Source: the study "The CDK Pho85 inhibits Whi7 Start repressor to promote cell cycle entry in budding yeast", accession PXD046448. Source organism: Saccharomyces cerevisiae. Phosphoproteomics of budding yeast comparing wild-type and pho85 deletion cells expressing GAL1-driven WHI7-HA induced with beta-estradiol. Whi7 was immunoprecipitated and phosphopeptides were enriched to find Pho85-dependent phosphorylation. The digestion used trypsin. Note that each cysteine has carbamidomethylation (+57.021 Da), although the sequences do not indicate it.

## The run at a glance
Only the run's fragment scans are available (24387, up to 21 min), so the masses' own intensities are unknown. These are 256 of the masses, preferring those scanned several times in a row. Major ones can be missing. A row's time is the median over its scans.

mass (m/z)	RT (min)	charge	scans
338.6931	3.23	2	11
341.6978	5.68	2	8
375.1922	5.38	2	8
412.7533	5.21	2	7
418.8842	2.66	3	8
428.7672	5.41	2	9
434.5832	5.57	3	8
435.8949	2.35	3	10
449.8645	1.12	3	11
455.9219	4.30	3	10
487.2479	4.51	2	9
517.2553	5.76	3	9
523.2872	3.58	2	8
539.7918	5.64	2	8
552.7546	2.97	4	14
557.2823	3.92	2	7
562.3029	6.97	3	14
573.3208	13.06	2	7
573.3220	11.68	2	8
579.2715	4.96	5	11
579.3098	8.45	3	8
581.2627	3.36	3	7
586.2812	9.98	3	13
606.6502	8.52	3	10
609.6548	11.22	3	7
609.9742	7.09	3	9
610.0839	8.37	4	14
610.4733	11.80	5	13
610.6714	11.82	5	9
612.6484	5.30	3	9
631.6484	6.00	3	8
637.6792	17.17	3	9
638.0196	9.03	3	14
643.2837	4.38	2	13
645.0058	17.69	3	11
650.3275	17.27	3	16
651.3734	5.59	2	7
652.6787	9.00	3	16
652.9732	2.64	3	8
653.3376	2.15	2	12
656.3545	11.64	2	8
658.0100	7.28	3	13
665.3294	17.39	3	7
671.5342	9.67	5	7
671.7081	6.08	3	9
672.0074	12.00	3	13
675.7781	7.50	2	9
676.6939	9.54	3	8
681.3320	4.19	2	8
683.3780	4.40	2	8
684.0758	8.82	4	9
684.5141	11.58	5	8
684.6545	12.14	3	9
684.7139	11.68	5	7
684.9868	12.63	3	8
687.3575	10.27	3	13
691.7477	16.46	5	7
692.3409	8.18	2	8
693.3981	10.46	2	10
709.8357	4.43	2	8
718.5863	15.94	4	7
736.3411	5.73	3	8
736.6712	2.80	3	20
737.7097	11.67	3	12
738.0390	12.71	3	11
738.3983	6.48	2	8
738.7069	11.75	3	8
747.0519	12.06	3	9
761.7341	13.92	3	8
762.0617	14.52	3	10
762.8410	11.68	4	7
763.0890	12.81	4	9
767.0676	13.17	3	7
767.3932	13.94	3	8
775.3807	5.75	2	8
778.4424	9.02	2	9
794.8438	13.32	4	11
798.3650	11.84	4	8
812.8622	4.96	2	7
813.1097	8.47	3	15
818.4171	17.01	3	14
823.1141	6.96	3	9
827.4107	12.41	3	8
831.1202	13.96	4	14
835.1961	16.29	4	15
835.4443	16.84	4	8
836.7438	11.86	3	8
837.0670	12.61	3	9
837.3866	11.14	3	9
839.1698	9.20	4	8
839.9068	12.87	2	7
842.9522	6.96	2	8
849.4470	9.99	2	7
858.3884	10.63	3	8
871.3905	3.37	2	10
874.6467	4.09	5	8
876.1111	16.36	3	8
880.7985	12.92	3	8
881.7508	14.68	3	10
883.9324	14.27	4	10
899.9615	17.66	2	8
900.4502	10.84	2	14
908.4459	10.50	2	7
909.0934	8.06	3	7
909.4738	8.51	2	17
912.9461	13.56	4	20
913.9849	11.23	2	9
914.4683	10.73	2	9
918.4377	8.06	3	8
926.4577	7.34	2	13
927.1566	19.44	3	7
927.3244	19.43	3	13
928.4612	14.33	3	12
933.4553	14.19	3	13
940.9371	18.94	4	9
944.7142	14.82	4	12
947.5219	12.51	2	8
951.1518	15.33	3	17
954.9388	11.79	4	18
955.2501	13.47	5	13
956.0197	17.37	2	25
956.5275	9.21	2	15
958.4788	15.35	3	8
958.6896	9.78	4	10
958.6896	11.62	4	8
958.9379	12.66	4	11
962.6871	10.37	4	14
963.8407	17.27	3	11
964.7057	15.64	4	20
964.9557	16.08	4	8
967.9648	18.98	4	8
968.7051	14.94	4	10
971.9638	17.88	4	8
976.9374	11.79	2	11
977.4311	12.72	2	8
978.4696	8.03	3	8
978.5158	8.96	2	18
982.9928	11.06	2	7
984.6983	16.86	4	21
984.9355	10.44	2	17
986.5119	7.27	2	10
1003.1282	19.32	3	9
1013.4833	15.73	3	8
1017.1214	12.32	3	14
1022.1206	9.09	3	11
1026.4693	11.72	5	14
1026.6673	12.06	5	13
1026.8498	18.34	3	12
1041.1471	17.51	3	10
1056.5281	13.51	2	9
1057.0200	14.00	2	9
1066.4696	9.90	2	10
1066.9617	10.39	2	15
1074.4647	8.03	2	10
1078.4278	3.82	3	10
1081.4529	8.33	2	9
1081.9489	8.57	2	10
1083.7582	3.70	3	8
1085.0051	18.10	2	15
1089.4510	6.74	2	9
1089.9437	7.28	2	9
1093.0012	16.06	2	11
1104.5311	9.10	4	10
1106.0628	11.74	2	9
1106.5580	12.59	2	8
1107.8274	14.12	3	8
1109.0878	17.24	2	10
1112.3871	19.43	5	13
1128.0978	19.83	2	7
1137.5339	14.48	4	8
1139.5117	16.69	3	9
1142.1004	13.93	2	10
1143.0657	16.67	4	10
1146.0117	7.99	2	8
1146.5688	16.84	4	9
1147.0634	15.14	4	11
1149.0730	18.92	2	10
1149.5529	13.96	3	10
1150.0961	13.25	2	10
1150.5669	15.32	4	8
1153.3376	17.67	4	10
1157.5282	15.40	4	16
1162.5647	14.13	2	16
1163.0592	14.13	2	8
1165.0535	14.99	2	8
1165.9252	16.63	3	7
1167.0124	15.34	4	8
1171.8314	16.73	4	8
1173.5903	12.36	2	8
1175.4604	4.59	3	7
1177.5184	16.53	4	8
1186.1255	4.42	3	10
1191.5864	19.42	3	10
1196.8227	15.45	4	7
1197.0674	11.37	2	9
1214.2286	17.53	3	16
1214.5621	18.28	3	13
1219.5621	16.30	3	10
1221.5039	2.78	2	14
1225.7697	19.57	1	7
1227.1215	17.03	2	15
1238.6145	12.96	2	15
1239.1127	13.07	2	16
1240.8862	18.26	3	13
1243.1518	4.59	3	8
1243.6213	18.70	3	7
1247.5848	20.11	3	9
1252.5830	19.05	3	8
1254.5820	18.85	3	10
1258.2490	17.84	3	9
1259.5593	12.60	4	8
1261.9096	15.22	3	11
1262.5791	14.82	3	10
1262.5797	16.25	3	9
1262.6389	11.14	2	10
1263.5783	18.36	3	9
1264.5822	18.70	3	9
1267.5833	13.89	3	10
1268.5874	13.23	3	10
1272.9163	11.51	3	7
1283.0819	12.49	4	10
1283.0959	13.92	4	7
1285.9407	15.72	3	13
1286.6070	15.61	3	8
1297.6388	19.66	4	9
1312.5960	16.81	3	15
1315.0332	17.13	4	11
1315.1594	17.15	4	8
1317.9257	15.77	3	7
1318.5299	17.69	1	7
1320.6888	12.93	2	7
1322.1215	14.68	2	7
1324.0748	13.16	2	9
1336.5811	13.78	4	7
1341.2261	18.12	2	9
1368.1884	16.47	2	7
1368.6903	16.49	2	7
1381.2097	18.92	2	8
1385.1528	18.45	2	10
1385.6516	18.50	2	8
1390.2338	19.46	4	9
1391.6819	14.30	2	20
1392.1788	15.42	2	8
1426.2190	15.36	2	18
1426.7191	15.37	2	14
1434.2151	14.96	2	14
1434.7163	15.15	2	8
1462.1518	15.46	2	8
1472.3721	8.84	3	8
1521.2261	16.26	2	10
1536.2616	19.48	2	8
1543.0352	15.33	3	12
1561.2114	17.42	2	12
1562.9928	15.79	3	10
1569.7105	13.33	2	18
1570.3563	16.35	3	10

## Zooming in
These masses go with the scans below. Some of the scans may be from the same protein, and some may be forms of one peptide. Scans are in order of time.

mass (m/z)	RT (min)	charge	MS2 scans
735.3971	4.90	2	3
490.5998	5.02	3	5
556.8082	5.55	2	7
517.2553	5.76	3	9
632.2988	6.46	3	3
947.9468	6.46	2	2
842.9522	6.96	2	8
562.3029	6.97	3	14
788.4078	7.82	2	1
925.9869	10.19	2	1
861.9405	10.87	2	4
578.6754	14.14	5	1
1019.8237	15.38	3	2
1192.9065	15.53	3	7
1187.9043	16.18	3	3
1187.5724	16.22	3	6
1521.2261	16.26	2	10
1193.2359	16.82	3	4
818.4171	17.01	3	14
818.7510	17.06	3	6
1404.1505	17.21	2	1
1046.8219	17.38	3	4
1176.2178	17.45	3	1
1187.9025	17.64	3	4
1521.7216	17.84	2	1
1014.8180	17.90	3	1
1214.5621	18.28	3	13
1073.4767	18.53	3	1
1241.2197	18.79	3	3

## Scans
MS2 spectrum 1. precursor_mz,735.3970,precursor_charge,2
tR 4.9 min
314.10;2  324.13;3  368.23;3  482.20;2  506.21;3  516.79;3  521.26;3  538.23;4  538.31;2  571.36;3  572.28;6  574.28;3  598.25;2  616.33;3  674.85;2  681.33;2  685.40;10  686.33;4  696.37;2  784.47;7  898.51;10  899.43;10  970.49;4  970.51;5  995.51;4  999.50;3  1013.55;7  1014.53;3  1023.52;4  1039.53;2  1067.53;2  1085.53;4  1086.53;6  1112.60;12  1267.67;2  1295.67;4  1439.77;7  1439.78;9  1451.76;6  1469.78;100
Top hit: SNRVDNVNVSPLR (high)
From: Protein SRL3 (SRL3, P36167)
Annotated peaks: 368.23: y3-17, 571.36: y5, 572.28: b5, 685.40: y6, 686.33: b6, 784.47: y7, 898.51: y8, 899.43: b8, 1013.55: y9, 1067.53: b10-18, 1085.53: b10, 1112.60: y10, 1267.67: a12, 1295.67: b12, 1469.78: p

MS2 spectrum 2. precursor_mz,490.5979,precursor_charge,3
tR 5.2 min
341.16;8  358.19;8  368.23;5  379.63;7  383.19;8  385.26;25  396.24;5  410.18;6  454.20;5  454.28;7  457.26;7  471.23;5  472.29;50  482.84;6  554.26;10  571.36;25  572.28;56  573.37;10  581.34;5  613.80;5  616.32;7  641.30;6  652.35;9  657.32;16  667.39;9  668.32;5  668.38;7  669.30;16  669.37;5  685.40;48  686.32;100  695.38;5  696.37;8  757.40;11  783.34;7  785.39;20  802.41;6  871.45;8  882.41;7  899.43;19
The same neutral mass as scan 1, at another charge and at about the same time. Shared peaks include that scan's b5, b6, b8, y5 and y6.
Top hit: SNRVDNVNVSPLR (high)
From: Protein SRL3 (SRL3, P36167)
Annotated peaks: 341.16: b3-17, 358.19: b3, 368.23: y3-17, 385.26: y3, 454.28: y4-18, 472.29: y4, 571.36: y5, 572.28: b5, 667.39: y6-18, 668.32: b6-18, 668.38: y6-17, 669.30: b6-17, 685.40: y6, 686.32: b6, 785.39: b7, 882.41: b8-17, 899.43: b8

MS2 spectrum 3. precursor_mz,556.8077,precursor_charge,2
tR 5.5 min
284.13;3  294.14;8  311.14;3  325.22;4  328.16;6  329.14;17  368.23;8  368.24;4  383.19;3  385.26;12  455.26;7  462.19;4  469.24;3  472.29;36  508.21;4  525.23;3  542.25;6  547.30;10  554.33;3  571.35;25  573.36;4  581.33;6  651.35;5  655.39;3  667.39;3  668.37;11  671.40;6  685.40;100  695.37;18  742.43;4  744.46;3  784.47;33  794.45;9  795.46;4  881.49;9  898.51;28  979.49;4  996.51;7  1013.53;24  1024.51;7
Compared with scan 2, the neutral mass is about 357.17 Da lighter. Recurring here: scan 2's y3, y4, y5 and y6. Moved by the same mass: that scan's b6 to 329.14 (b3 here), b8 to 542.25 (b5 here).
Top hit: VDNVNVSPLR (high)
From: Protein SRL3 (SRL3, P36167)
Annotated peaks: 311.14: b3-18, 328.16: internal NVN, 329.14: b3, 368.23: y3-17, 385.26: y3, 455.26: y4-17, 472.29: y4, 525.23: b5-17, 542.25: b5, 554.33: y5-17, 571.35: y5, 667.39: y6-18, 668.37: y6-17, 685.40: y6, 784.47: y7, 881.49: y8-17, 898.51: y8, 996.51: y9-17, 1013.53: y9

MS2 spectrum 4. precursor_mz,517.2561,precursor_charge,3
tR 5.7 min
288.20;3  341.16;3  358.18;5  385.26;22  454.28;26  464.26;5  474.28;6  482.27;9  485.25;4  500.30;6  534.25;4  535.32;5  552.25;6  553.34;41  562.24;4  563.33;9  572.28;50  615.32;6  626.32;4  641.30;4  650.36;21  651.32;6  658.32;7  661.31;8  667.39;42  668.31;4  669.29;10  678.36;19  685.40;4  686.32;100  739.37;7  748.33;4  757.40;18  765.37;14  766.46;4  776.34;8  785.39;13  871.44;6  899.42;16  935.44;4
Compared with scan 1, this peptide measures about 79.97 Da heavier. Recurring here: scan 1's b5, b6 and b8. Moved by the same mass: scan 1's y5 to 651.32, y6 to 765.37.
Top hit: SNRVDNVNVS(+79.97)PLR (high)
From: Protein SRL3 (SRL3, P36167)
Annotated peaks: 288.20: y2, 341.16: b3-17, 358.18: b3, 385.26: y3, 454.28: y4-98, 485.25: internal NRVD, 534.25: y4-18, 552.25: y4, 553.34: y5-98, 572.28: b5, 651.32: y5, 658.32: a6, 667.39: y6-98, 668.31: b6-18, 669.29: b6-17, 686.32: b6, 748.33: y6-17, 765.37: y6, 766.46: y7-98, 785.39: b7, 871.44: a8, 899.42: b8

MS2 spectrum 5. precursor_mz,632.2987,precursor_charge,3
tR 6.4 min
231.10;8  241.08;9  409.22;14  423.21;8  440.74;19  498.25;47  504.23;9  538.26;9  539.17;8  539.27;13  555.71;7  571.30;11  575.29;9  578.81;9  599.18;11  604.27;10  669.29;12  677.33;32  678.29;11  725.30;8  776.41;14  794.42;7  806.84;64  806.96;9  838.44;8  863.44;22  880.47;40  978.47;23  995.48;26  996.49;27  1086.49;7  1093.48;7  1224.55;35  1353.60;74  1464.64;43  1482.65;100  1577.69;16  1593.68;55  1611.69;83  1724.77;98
Top hit: AVIEEENDDSVREFSR (high)
From: Protein SRL3 (SRL3, P36167)
Annotated peaks: 409.22: y3, 440.74: y7^2, 498.25: y8^2, 538.26: y4, 604.27: y10-17^2, 677.33: y5-17, 776.41: y6-17, 863.44: y7-17, 880.47: y7, 978.47: y8-17, 1093.48: y9-17, 1224.55: y10, 1353.60: y11, 1464.64: y12-18, 1482.65: y12, 1593.68: y13-18, 1611.69: y13, 1724.77: y14

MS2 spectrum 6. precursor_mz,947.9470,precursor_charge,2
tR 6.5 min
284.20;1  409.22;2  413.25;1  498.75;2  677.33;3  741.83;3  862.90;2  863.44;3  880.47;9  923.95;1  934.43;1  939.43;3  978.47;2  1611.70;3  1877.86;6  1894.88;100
Same neutral mass as scan 5, in a different charge state and at about the same time. Shared peaks include scan 5's y3, y7 and y13.
Top hit: AVIEEENDDSVREFSR (fairly high)
From: Protein SRL3 (SRL3, P36167)
Annotated peaks: 284.20: b3, 409.22: y3, 413.25: b4, 677.33: y5-17, 741.83: y12^2, 862.90: y14^2, 863.44: y7-17, 880.47: y7, 939.43: p-17^2, 978.47: y8-17, 1611.70: y13, 1894.88: p

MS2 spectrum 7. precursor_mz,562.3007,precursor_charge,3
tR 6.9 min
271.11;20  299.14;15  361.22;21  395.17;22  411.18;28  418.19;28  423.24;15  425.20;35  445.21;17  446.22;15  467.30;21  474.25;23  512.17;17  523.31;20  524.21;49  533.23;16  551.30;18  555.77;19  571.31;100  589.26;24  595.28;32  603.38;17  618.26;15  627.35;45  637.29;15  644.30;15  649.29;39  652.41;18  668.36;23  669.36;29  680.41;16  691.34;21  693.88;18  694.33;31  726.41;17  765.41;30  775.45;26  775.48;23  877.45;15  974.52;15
Top hit: EHEQVALIPPPPTEK (fairly high)
From: Protein SRL3 (SRL3, P36167)
Annotated peaks: 425.20: internal PPTE, 474.25: y4, 524.21: b4, 571.31: y5, 668.36: y6, 765.41: y7

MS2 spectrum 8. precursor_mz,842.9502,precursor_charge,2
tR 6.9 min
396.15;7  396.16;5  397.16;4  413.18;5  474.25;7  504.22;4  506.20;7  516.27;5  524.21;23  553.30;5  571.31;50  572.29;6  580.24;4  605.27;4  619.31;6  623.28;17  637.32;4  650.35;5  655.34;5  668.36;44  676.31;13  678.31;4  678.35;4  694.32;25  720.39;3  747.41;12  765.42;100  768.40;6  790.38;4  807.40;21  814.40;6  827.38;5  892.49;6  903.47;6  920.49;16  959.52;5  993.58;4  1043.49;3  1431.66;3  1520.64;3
The same neutral mass as scan 7, at another charge and at about the same time. The peaks in common include scan 7's b4, y4, y5, y6 and y7.
Top hit: EHEQVALIPPPPTEK (high)
From: Protein SRL3 (SRL3, P36167)
Annotated peaks: 396.15: b3, 474.25: y4, 506.20: b4-18, 524.21: b4, 553.30: y5-18, 571.31: y5, 605.27: b5-18, 619.31: internal PPPPTE, 623.28: b5, 650.35: y6-18, 668.36: y6, 676.31: b6-18, 694.32: b6, 747.41: y7-18, 765.42: y7, 790.38: b7-17, 807.40: b7, 892.49: a8, 903.47: b8-17, 920.49: b8

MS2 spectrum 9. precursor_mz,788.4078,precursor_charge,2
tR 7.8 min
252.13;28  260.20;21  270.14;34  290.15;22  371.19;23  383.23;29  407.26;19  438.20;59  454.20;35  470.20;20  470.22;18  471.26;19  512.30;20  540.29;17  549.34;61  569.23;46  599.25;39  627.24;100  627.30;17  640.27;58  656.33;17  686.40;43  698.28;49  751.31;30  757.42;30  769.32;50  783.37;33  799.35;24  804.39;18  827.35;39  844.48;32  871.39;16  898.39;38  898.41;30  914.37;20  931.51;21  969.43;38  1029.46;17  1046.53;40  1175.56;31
Top hit: LSSLEDSSAHAAFLK (high)
From: Protein SRL3 (SRL3, P36167)
Annotated peaks: 260.20: y2, 270.14: b3-18, 290.15: internal AAF, 383.23: b4-18, 407.26: y3, 549.34: y5, 627.30: b6-18, 686.40: y6, 757.42: y7, 844.48: y8, 931.51: y9, 1046.53: y10, 1175.56: y11

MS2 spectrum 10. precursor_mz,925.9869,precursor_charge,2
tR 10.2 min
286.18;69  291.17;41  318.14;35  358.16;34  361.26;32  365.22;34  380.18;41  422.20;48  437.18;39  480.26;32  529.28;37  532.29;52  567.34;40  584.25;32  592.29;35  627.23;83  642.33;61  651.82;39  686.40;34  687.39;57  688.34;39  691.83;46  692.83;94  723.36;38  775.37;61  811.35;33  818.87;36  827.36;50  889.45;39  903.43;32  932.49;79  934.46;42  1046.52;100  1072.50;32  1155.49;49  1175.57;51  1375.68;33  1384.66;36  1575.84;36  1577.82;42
Relative to scan 9, this peptide measures about 275.16 Da heavier. Shared peaks include scan 9's y6, y10 and y11.
Top hit: KFLSSLEDSSAHAAFLK (fairly high)
From: Protein SRL3 (SRL3, P36167)
Annotated peaks: 651.82: b12^2, 686.40: y6, 688.34: y13^2, 1046.52: y10, 1175.57: y11, 1375.68: y13

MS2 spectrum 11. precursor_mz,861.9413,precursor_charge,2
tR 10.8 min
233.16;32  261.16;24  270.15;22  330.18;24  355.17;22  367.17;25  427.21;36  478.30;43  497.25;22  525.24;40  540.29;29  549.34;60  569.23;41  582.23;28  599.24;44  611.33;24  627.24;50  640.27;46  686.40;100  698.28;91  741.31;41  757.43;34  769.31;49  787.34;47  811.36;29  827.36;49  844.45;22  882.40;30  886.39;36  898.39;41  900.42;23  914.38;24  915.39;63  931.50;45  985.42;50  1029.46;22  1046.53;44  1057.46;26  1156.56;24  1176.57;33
Compared with scan 9, this peptide measures about 147.07 Da heavier. The peaks in common include that scan's y5, y6, y7, y9 and y10.
Top hit: FLSSLEDSSAHAAFLK (high)
From: Protein SRL3 (SRL3, P36167)
Annotated peaks: 233.16: a2, 261.16: b2, 330.18: b3-18, 367.17: internal SAHA, 478.30: y4, 549.34: y5, 686.40: y6, 757.43: y7, 844.45: y8, 931.50: y9, 1046.53: y10

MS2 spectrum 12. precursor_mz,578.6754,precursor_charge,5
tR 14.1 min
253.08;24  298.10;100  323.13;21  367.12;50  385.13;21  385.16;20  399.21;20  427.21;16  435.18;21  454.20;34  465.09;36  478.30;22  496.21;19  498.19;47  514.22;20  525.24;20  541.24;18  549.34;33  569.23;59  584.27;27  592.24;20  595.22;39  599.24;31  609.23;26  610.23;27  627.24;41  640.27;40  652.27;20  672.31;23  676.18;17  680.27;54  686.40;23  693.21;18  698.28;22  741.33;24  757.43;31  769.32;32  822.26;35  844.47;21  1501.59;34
Top hit: CHS(+79.97)LDESKKFLSSLEDSSAHAAFLK at M+2 (fairly high)
From: Protein SRL3 (SRL3, P36167)
Annotated peaks: 298.10: b2, 367.12: b3-98, 427.21: internal HAAF, 465.09: b3, 478.30: y4, 549.34: y5, 595.22: b5-98, 686.40: y6, 693.21: b5, 757.43: y7, 822.26: b6, 844.47: y8

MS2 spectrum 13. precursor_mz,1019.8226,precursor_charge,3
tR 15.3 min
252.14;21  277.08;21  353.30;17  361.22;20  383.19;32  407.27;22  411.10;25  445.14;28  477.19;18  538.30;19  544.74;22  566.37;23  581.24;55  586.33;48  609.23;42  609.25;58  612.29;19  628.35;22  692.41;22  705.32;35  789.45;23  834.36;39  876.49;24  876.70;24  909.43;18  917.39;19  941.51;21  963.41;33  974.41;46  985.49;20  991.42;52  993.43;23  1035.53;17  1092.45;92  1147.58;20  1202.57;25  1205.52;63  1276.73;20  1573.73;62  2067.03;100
Top hit: NAEM(+15.99)FPSPTPPLVSPTAVIEEENDDSVR (fairly high)
From: Protein SRL3 (SRL3, P36167)
Annotated peaks: 361.22: y3, 383.19: internal PSPT, 445.14: b4-17, 609.23: b5, 705.32: y6, 834.36: y7, 963.41: y8, 974.41: b9-17, 985.49: y18^2, 991.42: b9, 1092.45: y9, 1205.52: y10, 1573.73: y14, 2067.03: y19

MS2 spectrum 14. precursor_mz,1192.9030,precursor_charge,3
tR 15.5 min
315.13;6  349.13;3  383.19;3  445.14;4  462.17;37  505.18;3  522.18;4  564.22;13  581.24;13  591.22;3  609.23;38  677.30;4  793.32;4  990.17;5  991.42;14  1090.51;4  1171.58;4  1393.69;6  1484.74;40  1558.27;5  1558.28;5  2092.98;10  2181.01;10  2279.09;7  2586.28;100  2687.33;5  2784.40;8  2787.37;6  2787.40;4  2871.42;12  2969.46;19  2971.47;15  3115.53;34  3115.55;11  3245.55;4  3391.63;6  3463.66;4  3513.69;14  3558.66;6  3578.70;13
Against scan 13, the neutral mass is about 519.24 Da heavier. Shared peaks include that scan's b5 and b9. Moved by the same mass: that scan's y14 to 2092.98 (y18 here), y19 to 2586.28 (y23 here).
Top hit: NAEM(+15.99)FPSPTPPLVSPTAVIEEENDDSVREFSR (fairly high)
From: Protein SRL3 (SRL3, P36167)
Annotated peaks: 315.13: b3, 383.19: internal PSPT, 445.14: b4-17, 462.17: b4, 591.22: b5-18, 609.23: b5, 677.30: y11^2, 793.32: b7, 991.42: b9, 1090.51: y19^2, 1171.58: p-64^3, 1558.27: y28^2, 2092.98: y18, 2279.09: y20, 2586.28: y23, 2687.33: y24, 2784.40: y25, 2871.42: y26, 3115.53: y28, 3245.55: y29-17, 3391.63: y30

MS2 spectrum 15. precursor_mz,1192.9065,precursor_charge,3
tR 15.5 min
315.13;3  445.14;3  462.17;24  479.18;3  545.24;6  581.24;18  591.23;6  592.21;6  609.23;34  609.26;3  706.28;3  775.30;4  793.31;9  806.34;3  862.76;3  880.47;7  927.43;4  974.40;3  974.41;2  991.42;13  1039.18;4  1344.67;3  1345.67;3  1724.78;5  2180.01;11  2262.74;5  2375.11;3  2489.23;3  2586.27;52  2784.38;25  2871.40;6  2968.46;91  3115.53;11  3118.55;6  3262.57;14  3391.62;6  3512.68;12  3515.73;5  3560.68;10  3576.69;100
The same precursor as scan 14 and at about the same time. The peaks in common include scan 14's b5, b7, b9, y23, y25, y26, y28 and y30.
Top hit: NAEM(+15.99)FPSPTPPLVSPTAVIEEENDDSVREFSR (fairly high)
From: Protein SRL3 (SRL3, P36167)
Annotated peaks: 315.13: b3, 445.14: b4-17, 462.17: b4, 545.24: b5-64, 581.24: a5, 591.23: b5-18, 592.21: b5-17, 609.23: b5, 706.28: b6, 775.30: b7-18, 793.31: b7, 806.34: y13^2, 880.47: y7, 974.40: b9-17, 991.42: b9, 1724.78: y14, 2180.01: y19, 2375.11: y21-17, 2489.23: y22, 2586.27: y23, 2784.38: y25, 2871.40: y26, 2968.46: y27, 3115.53: y28, 3262.57: y29, 3391.62: y30, 3576.69: p

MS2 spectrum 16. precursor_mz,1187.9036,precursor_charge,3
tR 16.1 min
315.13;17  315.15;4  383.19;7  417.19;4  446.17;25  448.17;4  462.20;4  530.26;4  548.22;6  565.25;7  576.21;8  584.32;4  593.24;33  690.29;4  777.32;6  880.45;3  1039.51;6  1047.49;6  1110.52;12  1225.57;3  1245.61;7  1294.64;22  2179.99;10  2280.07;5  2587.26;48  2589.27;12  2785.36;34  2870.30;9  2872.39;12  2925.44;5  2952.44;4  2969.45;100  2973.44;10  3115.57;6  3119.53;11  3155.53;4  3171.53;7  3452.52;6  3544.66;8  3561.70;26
Top hit: NAEMFPSPTPPLVSPTAVIEEEN(+0.98)DDSVREFSR (medium)
From: Protein SRL3 (SRL3, P36167), if the peptide is right
Annotated peaks: 315.13: b3, 383.19: internal PSPT, 446.17: b4, 565.25: a5, 576.21: b5-17, 593.24: b5, 690.29: b6, 777.32: b7, 1047.49: y18^2, 1110.52: y9, 1245.61: y22^2, 2280.07: y20, 2587.26: y23, 2785.36: y25, 2872.39: y26, 2952.44: y27-17, 2969.45: y27

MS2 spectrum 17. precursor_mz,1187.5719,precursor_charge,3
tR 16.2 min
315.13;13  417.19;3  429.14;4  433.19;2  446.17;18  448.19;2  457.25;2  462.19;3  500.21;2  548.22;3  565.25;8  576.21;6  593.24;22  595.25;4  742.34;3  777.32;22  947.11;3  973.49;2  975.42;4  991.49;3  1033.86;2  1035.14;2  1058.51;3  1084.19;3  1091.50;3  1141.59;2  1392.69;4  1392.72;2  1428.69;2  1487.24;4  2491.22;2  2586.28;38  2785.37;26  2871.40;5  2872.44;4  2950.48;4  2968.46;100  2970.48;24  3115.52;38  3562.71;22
Compared with scan 14, the neutral mass is about 15.99 Da lighter. Shared peaks include that scan's b3, y23, y26 and y28. Shifted by that mass: that scan's b4 to 446.17, b5 to 593.24, b7 to 777.32, b9 to 975.42.
Top hit: NAEMFPSPTPPLVSPTAVIEEENDDSVREFSR (low)
From: Protein SRL3 (SRL3, P36167), if the peptide is right
Annotated peaks: 315.13: b3, 429.14: b4-17, 446.17: b4, 565.25: a5, 576.21: b5-17, 593.24: b5, 777.32: b7, 975.42: b9, 1392.69: y25^2, 2586.28: y23, 2871.40: y26, 2950.48: y27-18, 2968.46: y27, 3115.52: y28

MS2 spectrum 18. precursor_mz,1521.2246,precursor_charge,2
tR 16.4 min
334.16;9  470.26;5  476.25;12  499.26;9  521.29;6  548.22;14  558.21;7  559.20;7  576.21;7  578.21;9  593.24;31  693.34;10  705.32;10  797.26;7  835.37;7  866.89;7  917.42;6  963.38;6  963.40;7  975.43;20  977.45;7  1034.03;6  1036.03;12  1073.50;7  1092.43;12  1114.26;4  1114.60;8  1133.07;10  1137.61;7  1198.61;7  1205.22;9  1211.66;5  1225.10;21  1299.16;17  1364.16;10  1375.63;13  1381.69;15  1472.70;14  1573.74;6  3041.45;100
Compared with scan 13, this peptide measures about 16.01 Da lighter. Recurring here: scan 13's y6, y8, y9 and y14. Moved by the same mass: scan 13's b9 to 975.43.
Top hit: NAEMFPSPTPPLVSPTAVIEEENDDSVR (fairly high)
From: Protein SRL3 (SRL3, P36167)
Annotated peaks: 476.25: y4, 576.21: b5-17, 593.24: b5, 705.32: y6, 963.40: y8, 975.43: b9, 1034.03: y19^2, 1092.43: y9, 1133.07: y21^2, 1225.10: y23^2, 1364.16: y25^2, 1375.63: y12, 1381.69: b13, 1573.74: y14, 3041.45: p

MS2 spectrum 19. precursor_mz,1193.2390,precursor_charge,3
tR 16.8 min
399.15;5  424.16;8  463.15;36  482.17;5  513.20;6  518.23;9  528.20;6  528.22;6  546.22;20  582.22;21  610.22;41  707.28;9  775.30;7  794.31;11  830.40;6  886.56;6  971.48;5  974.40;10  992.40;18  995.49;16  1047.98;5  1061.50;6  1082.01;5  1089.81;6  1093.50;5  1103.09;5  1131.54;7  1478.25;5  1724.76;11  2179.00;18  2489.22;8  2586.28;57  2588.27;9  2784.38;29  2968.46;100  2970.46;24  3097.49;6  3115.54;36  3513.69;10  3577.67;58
Against scan 15, this peptide measures about 1.00 Da heavier. The peaks in common include that scan's y14, y22, y23, y25, y27 and y28. Shifted by that mass: scan 15's b4 to 463.15, b5 to 610.22, b6 to 707.28, b7 to 794.31, b9 to 992.40.
Top hit: N(+0.98)AEM(+15.99)FPSPTPPLVSPTAVIEEENDDSVREFSR (fairly high)
From: Protein SRL3 (SRL3, P36167)
Annotated peaks: 399.15: b4-64, 424.16: internal EM(+15.99)F, 463.15: b4, 610.22: b5, 707.28: b6, 794.31: b7, 974.40: b9-18, 992.40: b9, 995.49: y8, 1082.01: y19-17^2, 1093.50: y9-17, 1131.54: y20-17^2, 1724.76: y14, 2489.22: y22, 2586.28: y23, 2784.38: y25, 2968.46: y27, 3097.49: y28-18, 3115.54: y28, 3577.67: p

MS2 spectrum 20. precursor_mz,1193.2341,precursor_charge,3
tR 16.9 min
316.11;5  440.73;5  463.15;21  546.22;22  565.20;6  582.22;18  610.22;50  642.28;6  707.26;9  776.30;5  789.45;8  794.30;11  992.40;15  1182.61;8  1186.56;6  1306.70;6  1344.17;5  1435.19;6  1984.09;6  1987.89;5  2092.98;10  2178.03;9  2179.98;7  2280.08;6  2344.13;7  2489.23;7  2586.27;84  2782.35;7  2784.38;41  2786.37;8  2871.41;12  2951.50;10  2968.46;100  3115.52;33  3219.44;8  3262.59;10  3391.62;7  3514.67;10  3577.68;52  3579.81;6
The same precursor as scan 19 and at about the same time. Shared peaks include that scan's b6, b7, b9, y22, y23, y25, y27 and y28.
Top hit: N(+0.98)AEM(+15.99)FPSPTPPLVSPTAVIEEENDDSVREFSR (fairly high)
From: Protein SRL3 (SRL3, P36167)
Annotated peaks: 316.11: b3, 440.73: y7^2, 463.15: b4, 582.22: a5, 610.22: b5, 707.26: b6, 776.30: b7-18, 794.30: b7, 992.40: b9, 1344.17: y24^2, 2092.98: y18, 2179.98: y19, 2489.23: y22, 2586.27: y23, 2784.38: y25, 2871.41: y26, 2968.46: y27, 3115.52: y28, 3262.59: y29, 3391.62: y30, 3577.68: p

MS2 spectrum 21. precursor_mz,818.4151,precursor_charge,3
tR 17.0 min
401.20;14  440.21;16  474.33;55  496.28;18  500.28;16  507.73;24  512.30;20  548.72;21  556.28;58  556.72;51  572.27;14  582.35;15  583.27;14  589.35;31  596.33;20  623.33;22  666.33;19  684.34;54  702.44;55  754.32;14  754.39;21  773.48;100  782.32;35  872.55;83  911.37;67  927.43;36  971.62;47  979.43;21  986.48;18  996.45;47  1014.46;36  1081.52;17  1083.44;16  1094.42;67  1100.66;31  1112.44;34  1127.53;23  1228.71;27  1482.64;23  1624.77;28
Top hit: RTQS(+79.97)TQENSLQEVVAIDTLLK (low); RT(+79.97)QSTQENSLQEVVAIDTLLK (very low); RTQST(+79.97)QENSLQEVVAIDTLLK (very low)
From: Protein SRL3 (SRL3, P36167)
Annotated peaks (best match): 401.20: internal AIDT, 474.33: y4, 507.73: b9-98^2, 556.28: b5-98, 556.72: b9^2, 589.35: y5, 684.34: b6-98, 702.44: y6, 773.48: y7, 782.32: b6, 872.55: y8, 911.37: b7, 927.43: b8-98, 971.62: y9, 1014.46: b9-98, 1094.42: b9-18, 1100.66: y10, 1112.44: b9, 1228.71: y11, 1482.64: b12

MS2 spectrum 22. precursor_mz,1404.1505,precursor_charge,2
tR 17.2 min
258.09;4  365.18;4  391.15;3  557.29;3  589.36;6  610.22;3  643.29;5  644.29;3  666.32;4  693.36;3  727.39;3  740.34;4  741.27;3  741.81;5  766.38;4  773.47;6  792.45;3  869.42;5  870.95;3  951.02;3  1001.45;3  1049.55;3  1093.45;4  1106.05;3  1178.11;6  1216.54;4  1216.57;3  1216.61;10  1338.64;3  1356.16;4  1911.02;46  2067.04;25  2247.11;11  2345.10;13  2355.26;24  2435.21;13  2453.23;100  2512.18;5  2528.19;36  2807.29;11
Top hit: MFPSPT(+79.97)PPLVSPTAVIEEENDDSVR (medium); MFPSPTPPLVSPTAVIEEENDDS(+79.97)VR (very low)
From: Protein SRL3 (SRL3, P36167)
Annotated peaks (best match): 643.29: b6-98, 740.34: b7-98, 741.27: b6, 1049.55: b10-98, 1216.57: y22^2, 1338.64: y24^2, 2067.04: y19, 2247.11: y21-98, 2345.10: y21, 2512.18: y23-17, 2807.29: p

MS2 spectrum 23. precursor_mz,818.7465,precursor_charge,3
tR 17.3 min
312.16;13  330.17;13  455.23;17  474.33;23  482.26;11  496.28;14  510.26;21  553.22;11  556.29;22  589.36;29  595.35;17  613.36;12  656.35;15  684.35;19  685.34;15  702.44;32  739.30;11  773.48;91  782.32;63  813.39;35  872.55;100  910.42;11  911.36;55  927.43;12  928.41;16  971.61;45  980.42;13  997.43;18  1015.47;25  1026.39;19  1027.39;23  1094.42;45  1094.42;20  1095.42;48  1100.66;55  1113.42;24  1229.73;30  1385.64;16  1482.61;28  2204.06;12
Top hit: RT(+79.97)QSTQEN(+0.98)SLQEVVAIDTLLK (fairly high)
From: Protein SRL3 (SRL3, P36167)
Annotated peaks: 312.16: internal IDT-18, 330.17: internal IDT, 455.23: b4-98, 474.33: y4, 553.22: b4, 556.29: b5-98, 589.36: y5, 684.35: b6-98, 702.44: y6, 773.48: y7, 782.32: b6, 813.39: b7-98, 872.55: y8, 911.36: b7, 928.41: b8-98, 971.61: y9, 1026.39: b8, 1027.39: b8 isotope, 1095.42: b9-18, 1100.66: y10, 1113.42: b9, 1385.64: b12-98

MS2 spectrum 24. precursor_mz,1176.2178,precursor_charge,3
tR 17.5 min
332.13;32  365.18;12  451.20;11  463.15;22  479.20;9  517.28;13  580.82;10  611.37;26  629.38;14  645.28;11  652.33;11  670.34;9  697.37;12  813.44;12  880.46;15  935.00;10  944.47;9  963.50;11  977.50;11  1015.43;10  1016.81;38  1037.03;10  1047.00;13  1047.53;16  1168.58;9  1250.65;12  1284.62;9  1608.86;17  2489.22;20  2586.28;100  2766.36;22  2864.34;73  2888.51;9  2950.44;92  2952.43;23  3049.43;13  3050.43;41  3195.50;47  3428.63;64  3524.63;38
Top hit: AEMFPSPTPPLVS(+79.97)PTAVIEEENDDSVREFSR (very low); AEMFPSPT(+79.97)PPLVSPTAVIEEENDDSVREFSR (very low); AEMFPS(+79.97)PTPPLVSPTAVIEEENDDSVREFSR (very low)
From: Protein SRL3 (SRL3, P36167), if the peptide is right
Annotated peaks (best match): 332.13: b3, 479.20: b4, 645.28: b6-18, 880.46: y7, 977.50: y8-18, 1047.00: y18^2, 1168.58: b11, 1284.62: y23-98^2, 2766.36: y25-98, 2864.34: y25, 2950.44: y27-98, 3195.50: y28

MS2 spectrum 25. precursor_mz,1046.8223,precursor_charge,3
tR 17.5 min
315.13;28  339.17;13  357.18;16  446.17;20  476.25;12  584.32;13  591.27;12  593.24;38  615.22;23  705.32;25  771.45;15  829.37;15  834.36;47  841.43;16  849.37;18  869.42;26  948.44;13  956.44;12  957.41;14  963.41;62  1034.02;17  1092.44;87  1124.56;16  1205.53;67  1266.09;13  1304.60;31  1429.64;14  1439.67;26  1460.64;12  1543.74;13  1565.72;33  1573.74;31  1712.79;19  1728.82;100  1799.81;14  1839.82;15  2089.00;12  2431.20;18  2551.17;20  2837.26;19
Top hit: NAEMFPS(+79.97)P(+15.99)TPPLVSPTAVIEEENDDSVR at M+1 (very low); NAEMFP(+15.99)S(+79.97)PTPPLVSPTAVIEEENDDSVR at M+1 (very low); NAEMFPS(+79.97)PTP(+15.99)PLVSPTAVIEEENDDSVR at M+1 (very low); NAEMFPS(+79.97)PTPP(+15.99)LVSPTAVIEEENDDSVR at M+1 (very low)
From: Protein SRL3 (SRL3, P36167), if the peptide is right
Annotated peaks (best match): 315.13: b3, 357.18: internal SPTA, 446.17: b4, 476.25: y4, 591.27: y5, 593.24: b5, 705.32: y6, 834.36: y7, 963.41: y8, 1034.02: y19^2, 1092.44: y9, 1205.53: y10, 1304.60: y11, 1573.74: y14

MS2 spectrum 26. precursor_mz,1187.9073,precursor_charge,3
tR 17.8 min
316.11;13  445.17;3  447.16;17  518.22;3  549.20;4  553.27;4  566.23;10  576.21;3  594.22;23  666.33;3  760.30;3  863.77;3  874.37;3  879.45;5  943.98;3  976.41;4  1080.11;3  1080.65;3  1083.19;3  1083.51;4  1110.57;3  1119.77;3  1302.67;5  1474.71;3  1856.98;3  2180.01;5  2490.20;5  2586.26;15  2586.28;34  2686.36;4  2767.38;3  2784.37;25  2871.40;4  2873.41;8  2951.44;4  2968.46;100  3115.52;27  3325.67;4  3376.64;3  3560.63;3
Compared with scan 20, this peptide measures about 15.98 Da lighter. Shared peaks include scan 20's b3, y19, y23, y25, y26, y27 and y28. Shifted by that mass: scan 20's b5 to 594.22, b9 to 976.41.
Top hit: N(+0.98)AEMFPSPTPPLVSPTAVIEEENDDSVREFSR (low)
From: Protein SRL3 (SRL3, P36167), if the peptide is right
Annotated peaks: 316.11: b3, 447.16: b4, 566.23: a5, 576.21: b5-18, 594.22: b5, 760.30: b7-18, 976.41: b9, 2180.01: y19, 2586.26: y23, 2784.37: y25, 2871.40: y26, 2951.44: y27-17, 2968.46: y27, 3115.52: y28

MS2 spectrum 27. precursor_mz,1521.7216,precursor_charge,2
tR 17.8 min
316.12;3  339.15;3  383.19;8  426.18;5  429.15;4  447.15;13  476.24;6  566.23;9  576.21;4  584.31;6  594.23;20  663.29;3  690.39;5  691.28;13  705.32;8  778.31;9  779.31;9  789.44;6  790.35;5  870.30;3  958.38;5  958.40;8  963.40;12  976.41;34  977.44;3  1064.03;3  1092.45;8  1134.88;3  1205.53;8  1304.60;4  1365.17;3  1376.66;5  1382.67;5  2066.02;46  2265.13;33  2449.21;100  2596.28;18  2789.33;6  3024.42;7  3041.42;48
Relative to scan 18, the neutral mass is about 0.99 Da heavier. Shared peaks include that scan's y4, y6, y8 and y9. Moved by the same mass: that scan's b5 to 594.23, b9 to 976.41, b13 to 1382.67.
Top hit: N(+0.98)AEMFPSPTPPLVSPTAVIEEENDDSVR (fairly high)
From: Protein SRL3 (SRL3, P36167)
Annotated peaks: 316.12: b3, 383.19: internal PSPT, 447.15: b4, 476.24: y4, 566.23: a5, 576.21: b5-18, 594.23: b5, 691.28: b6, 705.32: y6, 778.31: b7, 958.40: b9-18, 963.40: y8, 976.41: b9, 1092.45: y9, 1205.53: y10, 1304.60: y11, 1382.67: b13, 2265.13: y21, 2449.21: y23, 2596.28: y24

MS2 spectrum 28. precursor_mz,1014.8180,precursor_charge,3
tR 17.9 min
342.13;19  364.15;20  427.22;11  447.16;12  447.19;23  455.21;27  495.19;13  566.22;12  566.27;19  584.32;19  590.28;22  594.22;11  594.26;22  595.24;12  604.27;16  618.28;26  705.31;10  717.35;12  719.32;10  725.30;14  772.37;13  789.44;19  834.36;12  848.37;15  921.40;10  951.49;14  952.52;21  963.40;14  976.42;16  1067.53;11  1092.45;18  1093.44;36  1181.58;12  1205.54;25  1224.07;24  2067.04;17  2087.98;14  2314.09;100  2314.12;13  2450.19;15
The same neutral mass as scan 27, at another charge and at about the same time. Recurring here: scan 27's b4, b5, b9, y6, y8, y9 and y10.
Top hit: N(+0.98)AEMFPSPTPPLVSPTAVIEEENDDSVR (fairly high)
From: Protein SRL3 (SRL3, P36167)
Annotated peaks: 447.16: b4, 594.22: b5, 594.26: y10-18^2, 705.31: y6, 834.36: y7, 963.40: y8, 976.42: b9, 1092.45: y9, 1205.54: y10, 2067.04: y19

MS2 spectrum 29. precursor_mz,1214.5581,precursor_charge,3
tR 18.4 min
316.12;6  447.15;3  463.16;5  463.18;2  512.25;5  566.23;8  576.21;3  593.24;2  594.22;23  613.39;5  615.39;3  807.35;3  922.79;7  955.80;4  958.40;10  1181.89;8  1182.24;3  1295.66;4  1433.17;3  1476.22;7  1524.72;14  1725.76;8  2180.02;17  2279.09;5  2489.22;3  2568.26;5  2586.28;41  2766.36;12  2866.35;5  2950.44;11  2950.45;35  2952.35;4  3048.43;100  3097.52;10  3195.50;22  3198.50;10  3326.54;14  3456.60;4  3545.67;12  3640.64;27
Against scan 20, this peptide measures about 63.97 Da heavier. Recurring here: scan 20's b3, y19, y22 and y23. Moved by the same mass: that scan's y29 to 3326.54.
Top hit: N(+0.98)AEMFPS(+79.97)PTPPLVSPTAVIEEENDDSVREFSR (low)
From: Protein SRL3 (SRL3, P36167), if the peptide is right
Annotated peaks: 316.12: b3, 447.15: b4, 463.16: internal PS(+79.97)PT, 566.23: a5, 576.21: b5-18, 594.22: b5, 958.40: b9-98, 1181.89: p-98^3, 1524.72: y27^2, 1725.76: b31-17^2, 2180.02: y19, 2279.09: y20, 2489.22: y22, 2568.26: y23-18, 2586.28: y23, 2766.36: y25-18, 2950.44: y27-98, 3048.43: y27, 3097.52: y28-98, 3195.50: y28, 3326.54: y29

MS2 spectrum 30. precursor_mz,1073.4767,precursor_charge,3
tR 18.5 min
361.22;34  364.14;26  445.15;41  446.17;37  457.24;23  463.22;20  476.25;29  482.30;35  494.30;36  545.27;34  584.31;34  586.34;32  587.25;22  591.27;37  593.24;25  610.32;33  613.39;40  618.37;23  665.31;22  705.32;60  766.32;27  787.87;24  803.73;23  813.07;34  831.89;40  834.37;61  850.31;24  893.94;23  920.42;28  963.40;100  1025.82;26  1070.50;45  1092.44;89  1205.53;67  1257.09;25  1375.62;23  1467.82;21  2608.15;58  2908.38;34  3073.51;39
Top hit: NAEMFPS(+79.97)PT(+79.97)PPLVSP(+15.99)TAVIEEENDDSVR at M+1 (very low); NAEMFP(+15.99)S(+79.97)PT(+79.97)PPLVSPTAVIEEENDDSVR at M+1 (very low); NAEMFPS(+79.97)P(+15.99)T(+79.97)PPLVSPTAVIEEENDDSVR at M+1 (very low); NAEMFPS(+79.97)PT(+79.97)P(+15.99)PLVSPTAVIEEENDDSVR at M+1 (very low)
From: Protein SRL3 (SRL3, P36167), if the peptide is right
Annotated peaks (best match): 361.22: y3, 446.17: b4, 476.25: y4, 494.30: internal PPLVS, 591.27: y5, 593.24: b5, 705.32: y6, 834.37: y7, 963.40: y8, 1092.44: y9, 1205.53: y10, 1375.62: y12, 2608.15: y23-17

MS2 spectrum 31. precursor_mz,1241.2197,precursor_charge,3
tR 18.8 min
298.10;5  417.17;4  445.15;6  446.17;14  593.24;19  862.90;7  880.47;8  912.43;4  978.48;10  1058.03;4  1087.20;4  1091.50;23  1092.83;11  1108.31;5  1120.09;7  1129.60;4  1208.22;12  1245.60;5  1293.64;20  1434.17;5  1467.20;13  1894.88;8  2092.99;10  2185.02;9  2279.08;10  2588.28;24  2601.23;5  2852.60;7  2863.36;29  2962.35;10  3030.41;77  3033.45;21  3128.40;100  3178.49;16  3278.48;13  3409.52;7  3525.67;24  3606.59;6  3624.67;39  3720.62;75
Top hit: NAEMFPS(+79.97)PT(+79.97)PPLVSPTAVIEEENDDSVREFSR at M+1 (fairly high)
From: Protein SRL3 (SRL3, P36167)
Annotated peaks: 298.10: b3-17, 593.24: b5, 862.90: y14^2, 880.47: y7, 912.43: y15^2, 978.48: y8-17, 1208.22: p-98^3, 1293.64: y23^2, 1894.88: y16, 2092.99: y18, 2279.08: y20, 3030.41: y27-98, 3128.40: y27, 3606.59: y31, 3720.62: p

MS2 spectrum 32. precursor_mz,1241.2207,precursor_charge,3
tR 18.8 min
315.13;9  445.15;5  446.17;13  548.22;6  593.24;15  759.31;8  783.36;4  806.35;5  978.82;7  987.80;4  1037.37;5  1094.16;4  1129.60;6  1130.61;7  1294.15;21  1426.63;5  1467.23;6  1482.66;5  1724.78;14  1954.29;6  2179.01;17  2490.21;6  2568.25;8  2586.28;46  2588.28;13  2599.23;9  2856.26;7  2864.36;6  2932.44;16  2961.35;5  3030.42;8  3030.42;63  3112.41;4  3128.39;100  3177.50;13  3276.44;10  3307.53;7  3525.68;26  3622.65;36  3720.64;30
Top hit: NAEMFPS(+79.97)PT(+79.97)PPLVSPTAVIEEENDDSVREFSR at M+1 (low); NAEMFPSPT(+79.97)PPLVS(+79.97)PTAVIEEENDDSVREFSR at M+1 (very low); NAEMFPSPT(+79.97)PPLVSPT(+79.97)AVIEEENDDSVREFSR at M+1 (very low); NAEMFPS(+79.97)PTPPLVS(+79.97)PTAVIEEENDDSVREFSR at M+1 (very low)
From: Protein SRL3 (SRL3, P36167), if the peptide is right
Annotated peaks (best match): 315.13: b3, 446.17: b4, 593.24: b5, 759.31: b7-98, 806.35: y13^2, 1037.37: b9-98, 1482.66: y12, 1724.78: y14, 2568.25: y23-18, 2586.28: y23, 2864.36: y25, 3030.42: y27-98, 3128.39: y27, 3177.50: y28-98, 3720.64: p

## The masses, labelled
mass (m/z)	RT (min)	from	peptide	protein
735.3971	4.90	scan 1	SNRVDNVNVSPLR	SRL3
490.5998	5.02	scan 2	SNRVDNVNVSPLR	SRL3
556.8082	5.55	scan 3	VDNVNVSPLR	SRL3
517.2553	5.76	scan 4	SNRVDNVNVS(+79.97)PLR	SRL3
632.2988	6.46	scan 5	AVIEEENDDSVREFSR	SRL3
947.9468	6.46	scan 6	AVIEEENDDSVREFSR	SRL3
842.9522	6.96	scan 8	EHEQVALIPPPPTEK	SRL3
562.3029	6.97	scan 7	EHEQVALIPPPPTEK	SRL3
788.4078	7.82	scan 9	LSSLEDSSAHAAFLK	SRL3
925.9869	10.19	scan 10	KFLSSLEDSSAHAAFLK	SRL3
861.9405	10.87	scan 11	FLSSLEDSSAHAAFLK	SRL3
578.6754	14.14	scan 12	CHS(+79.97)LDESKKFLSSLEDSSAHAAFLK at M+2	SRL3
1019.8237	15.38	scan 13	NAEM(+15.99)FPSPTPPLVSPTAVIEEENDDSVR	SRL3
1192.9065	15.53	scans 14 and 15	NAEM(+15.99)FPSPTPPLVSPTAVIEEENDDSVREFSR	SRL3
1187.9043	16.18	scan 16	NAEMFPSPTPPLVSPTAVIEEEN(+0.98)DDSVREFSR (uncertain)	SRL3, if the peptide is right
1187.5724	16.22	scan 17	NAEMFPSPTPPLVSPTAVIEEENDDSVREFSR (uncertain)	SRL3, if the peptide is right
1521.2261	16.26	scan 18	NAEMFPSPTPPLVSPTAVIEEENDDSVR	SRL3
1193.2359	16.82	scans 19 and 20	N(+0.98)AEM(+15.99)FPSPTPPLVSPTAVIEEENDDSVREFSR	SRL3
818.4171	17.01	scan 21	RTQS(+79.97)TQENSLQEVVAIDTLLK (site uncertain)	SRL3
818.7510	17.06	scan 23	RT(+79.97)QSTQEN(+0.98)SLQEVVAIDTLLK	SRL3
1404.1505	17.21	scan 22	MFPSPT(+79.97)PPLVSPTAVIEEENDDSVR (site uncertain)	SRL3
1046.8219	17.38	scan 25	NAEMFPS(+79.97)P(+15.99)TPPLVSPTAVIEEENDDSVR at M+1 (only a guess)	SRL3, if the peptide is right
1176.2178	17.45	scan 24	AEMFPSPTPPLVS(+79.97)PTAVIEEENDDSVREFSR (only a guess)	SRL3, if the peptide is right
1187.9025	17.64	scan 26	N(+0.98)AEMFPSPTPPLVSPTAVIEEENDDSVREFSR (uncertain)	SRL3, if the peptide is right
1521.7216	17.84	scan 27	N(+0.98)AEMFPSPTPPLVSPTAVIEEENDDSVR	SRL3
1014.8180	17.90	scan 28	N(+0.98)AEMFPSPTPPLVSPTAVIEEENDDSVR	SRL3
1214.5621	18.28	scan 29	N(+0.98)AEMFPS(+79.97)PTPPLVSPTAVIEEENDDSVREFSR (uncertain)	SRL3, if the peptide is right
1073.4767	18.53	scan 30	NAEMFPS(+79.97)PT(+79.97)PPLVSP(+15.99)TAVIEEENDDSVR at M+1 (only a guess)	SRL3, if the peptide is right
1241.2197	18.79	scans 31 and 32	NAEMFPS(+79.97)PT(+79.97)PPLVSPTAVIEEENDDSVREFSR at M+1	SRL3

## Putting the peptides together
- Scans 1, 2, 3, 4, 5, 6, 7, 8, 9, 10, 11, 12, 13, 14, 15, 18, 19, 20, 21, 22, 23, 27, 28 and 31: 12 peptides of Protein SRL3 (SRL3, P36167). These scans cover residues 92-123, 139-153, 170-194, 203-215 and 221-241 of its 246 residues. Scans 16, 17, 24, 25, 26, 29, 30 and 32 may belong here too.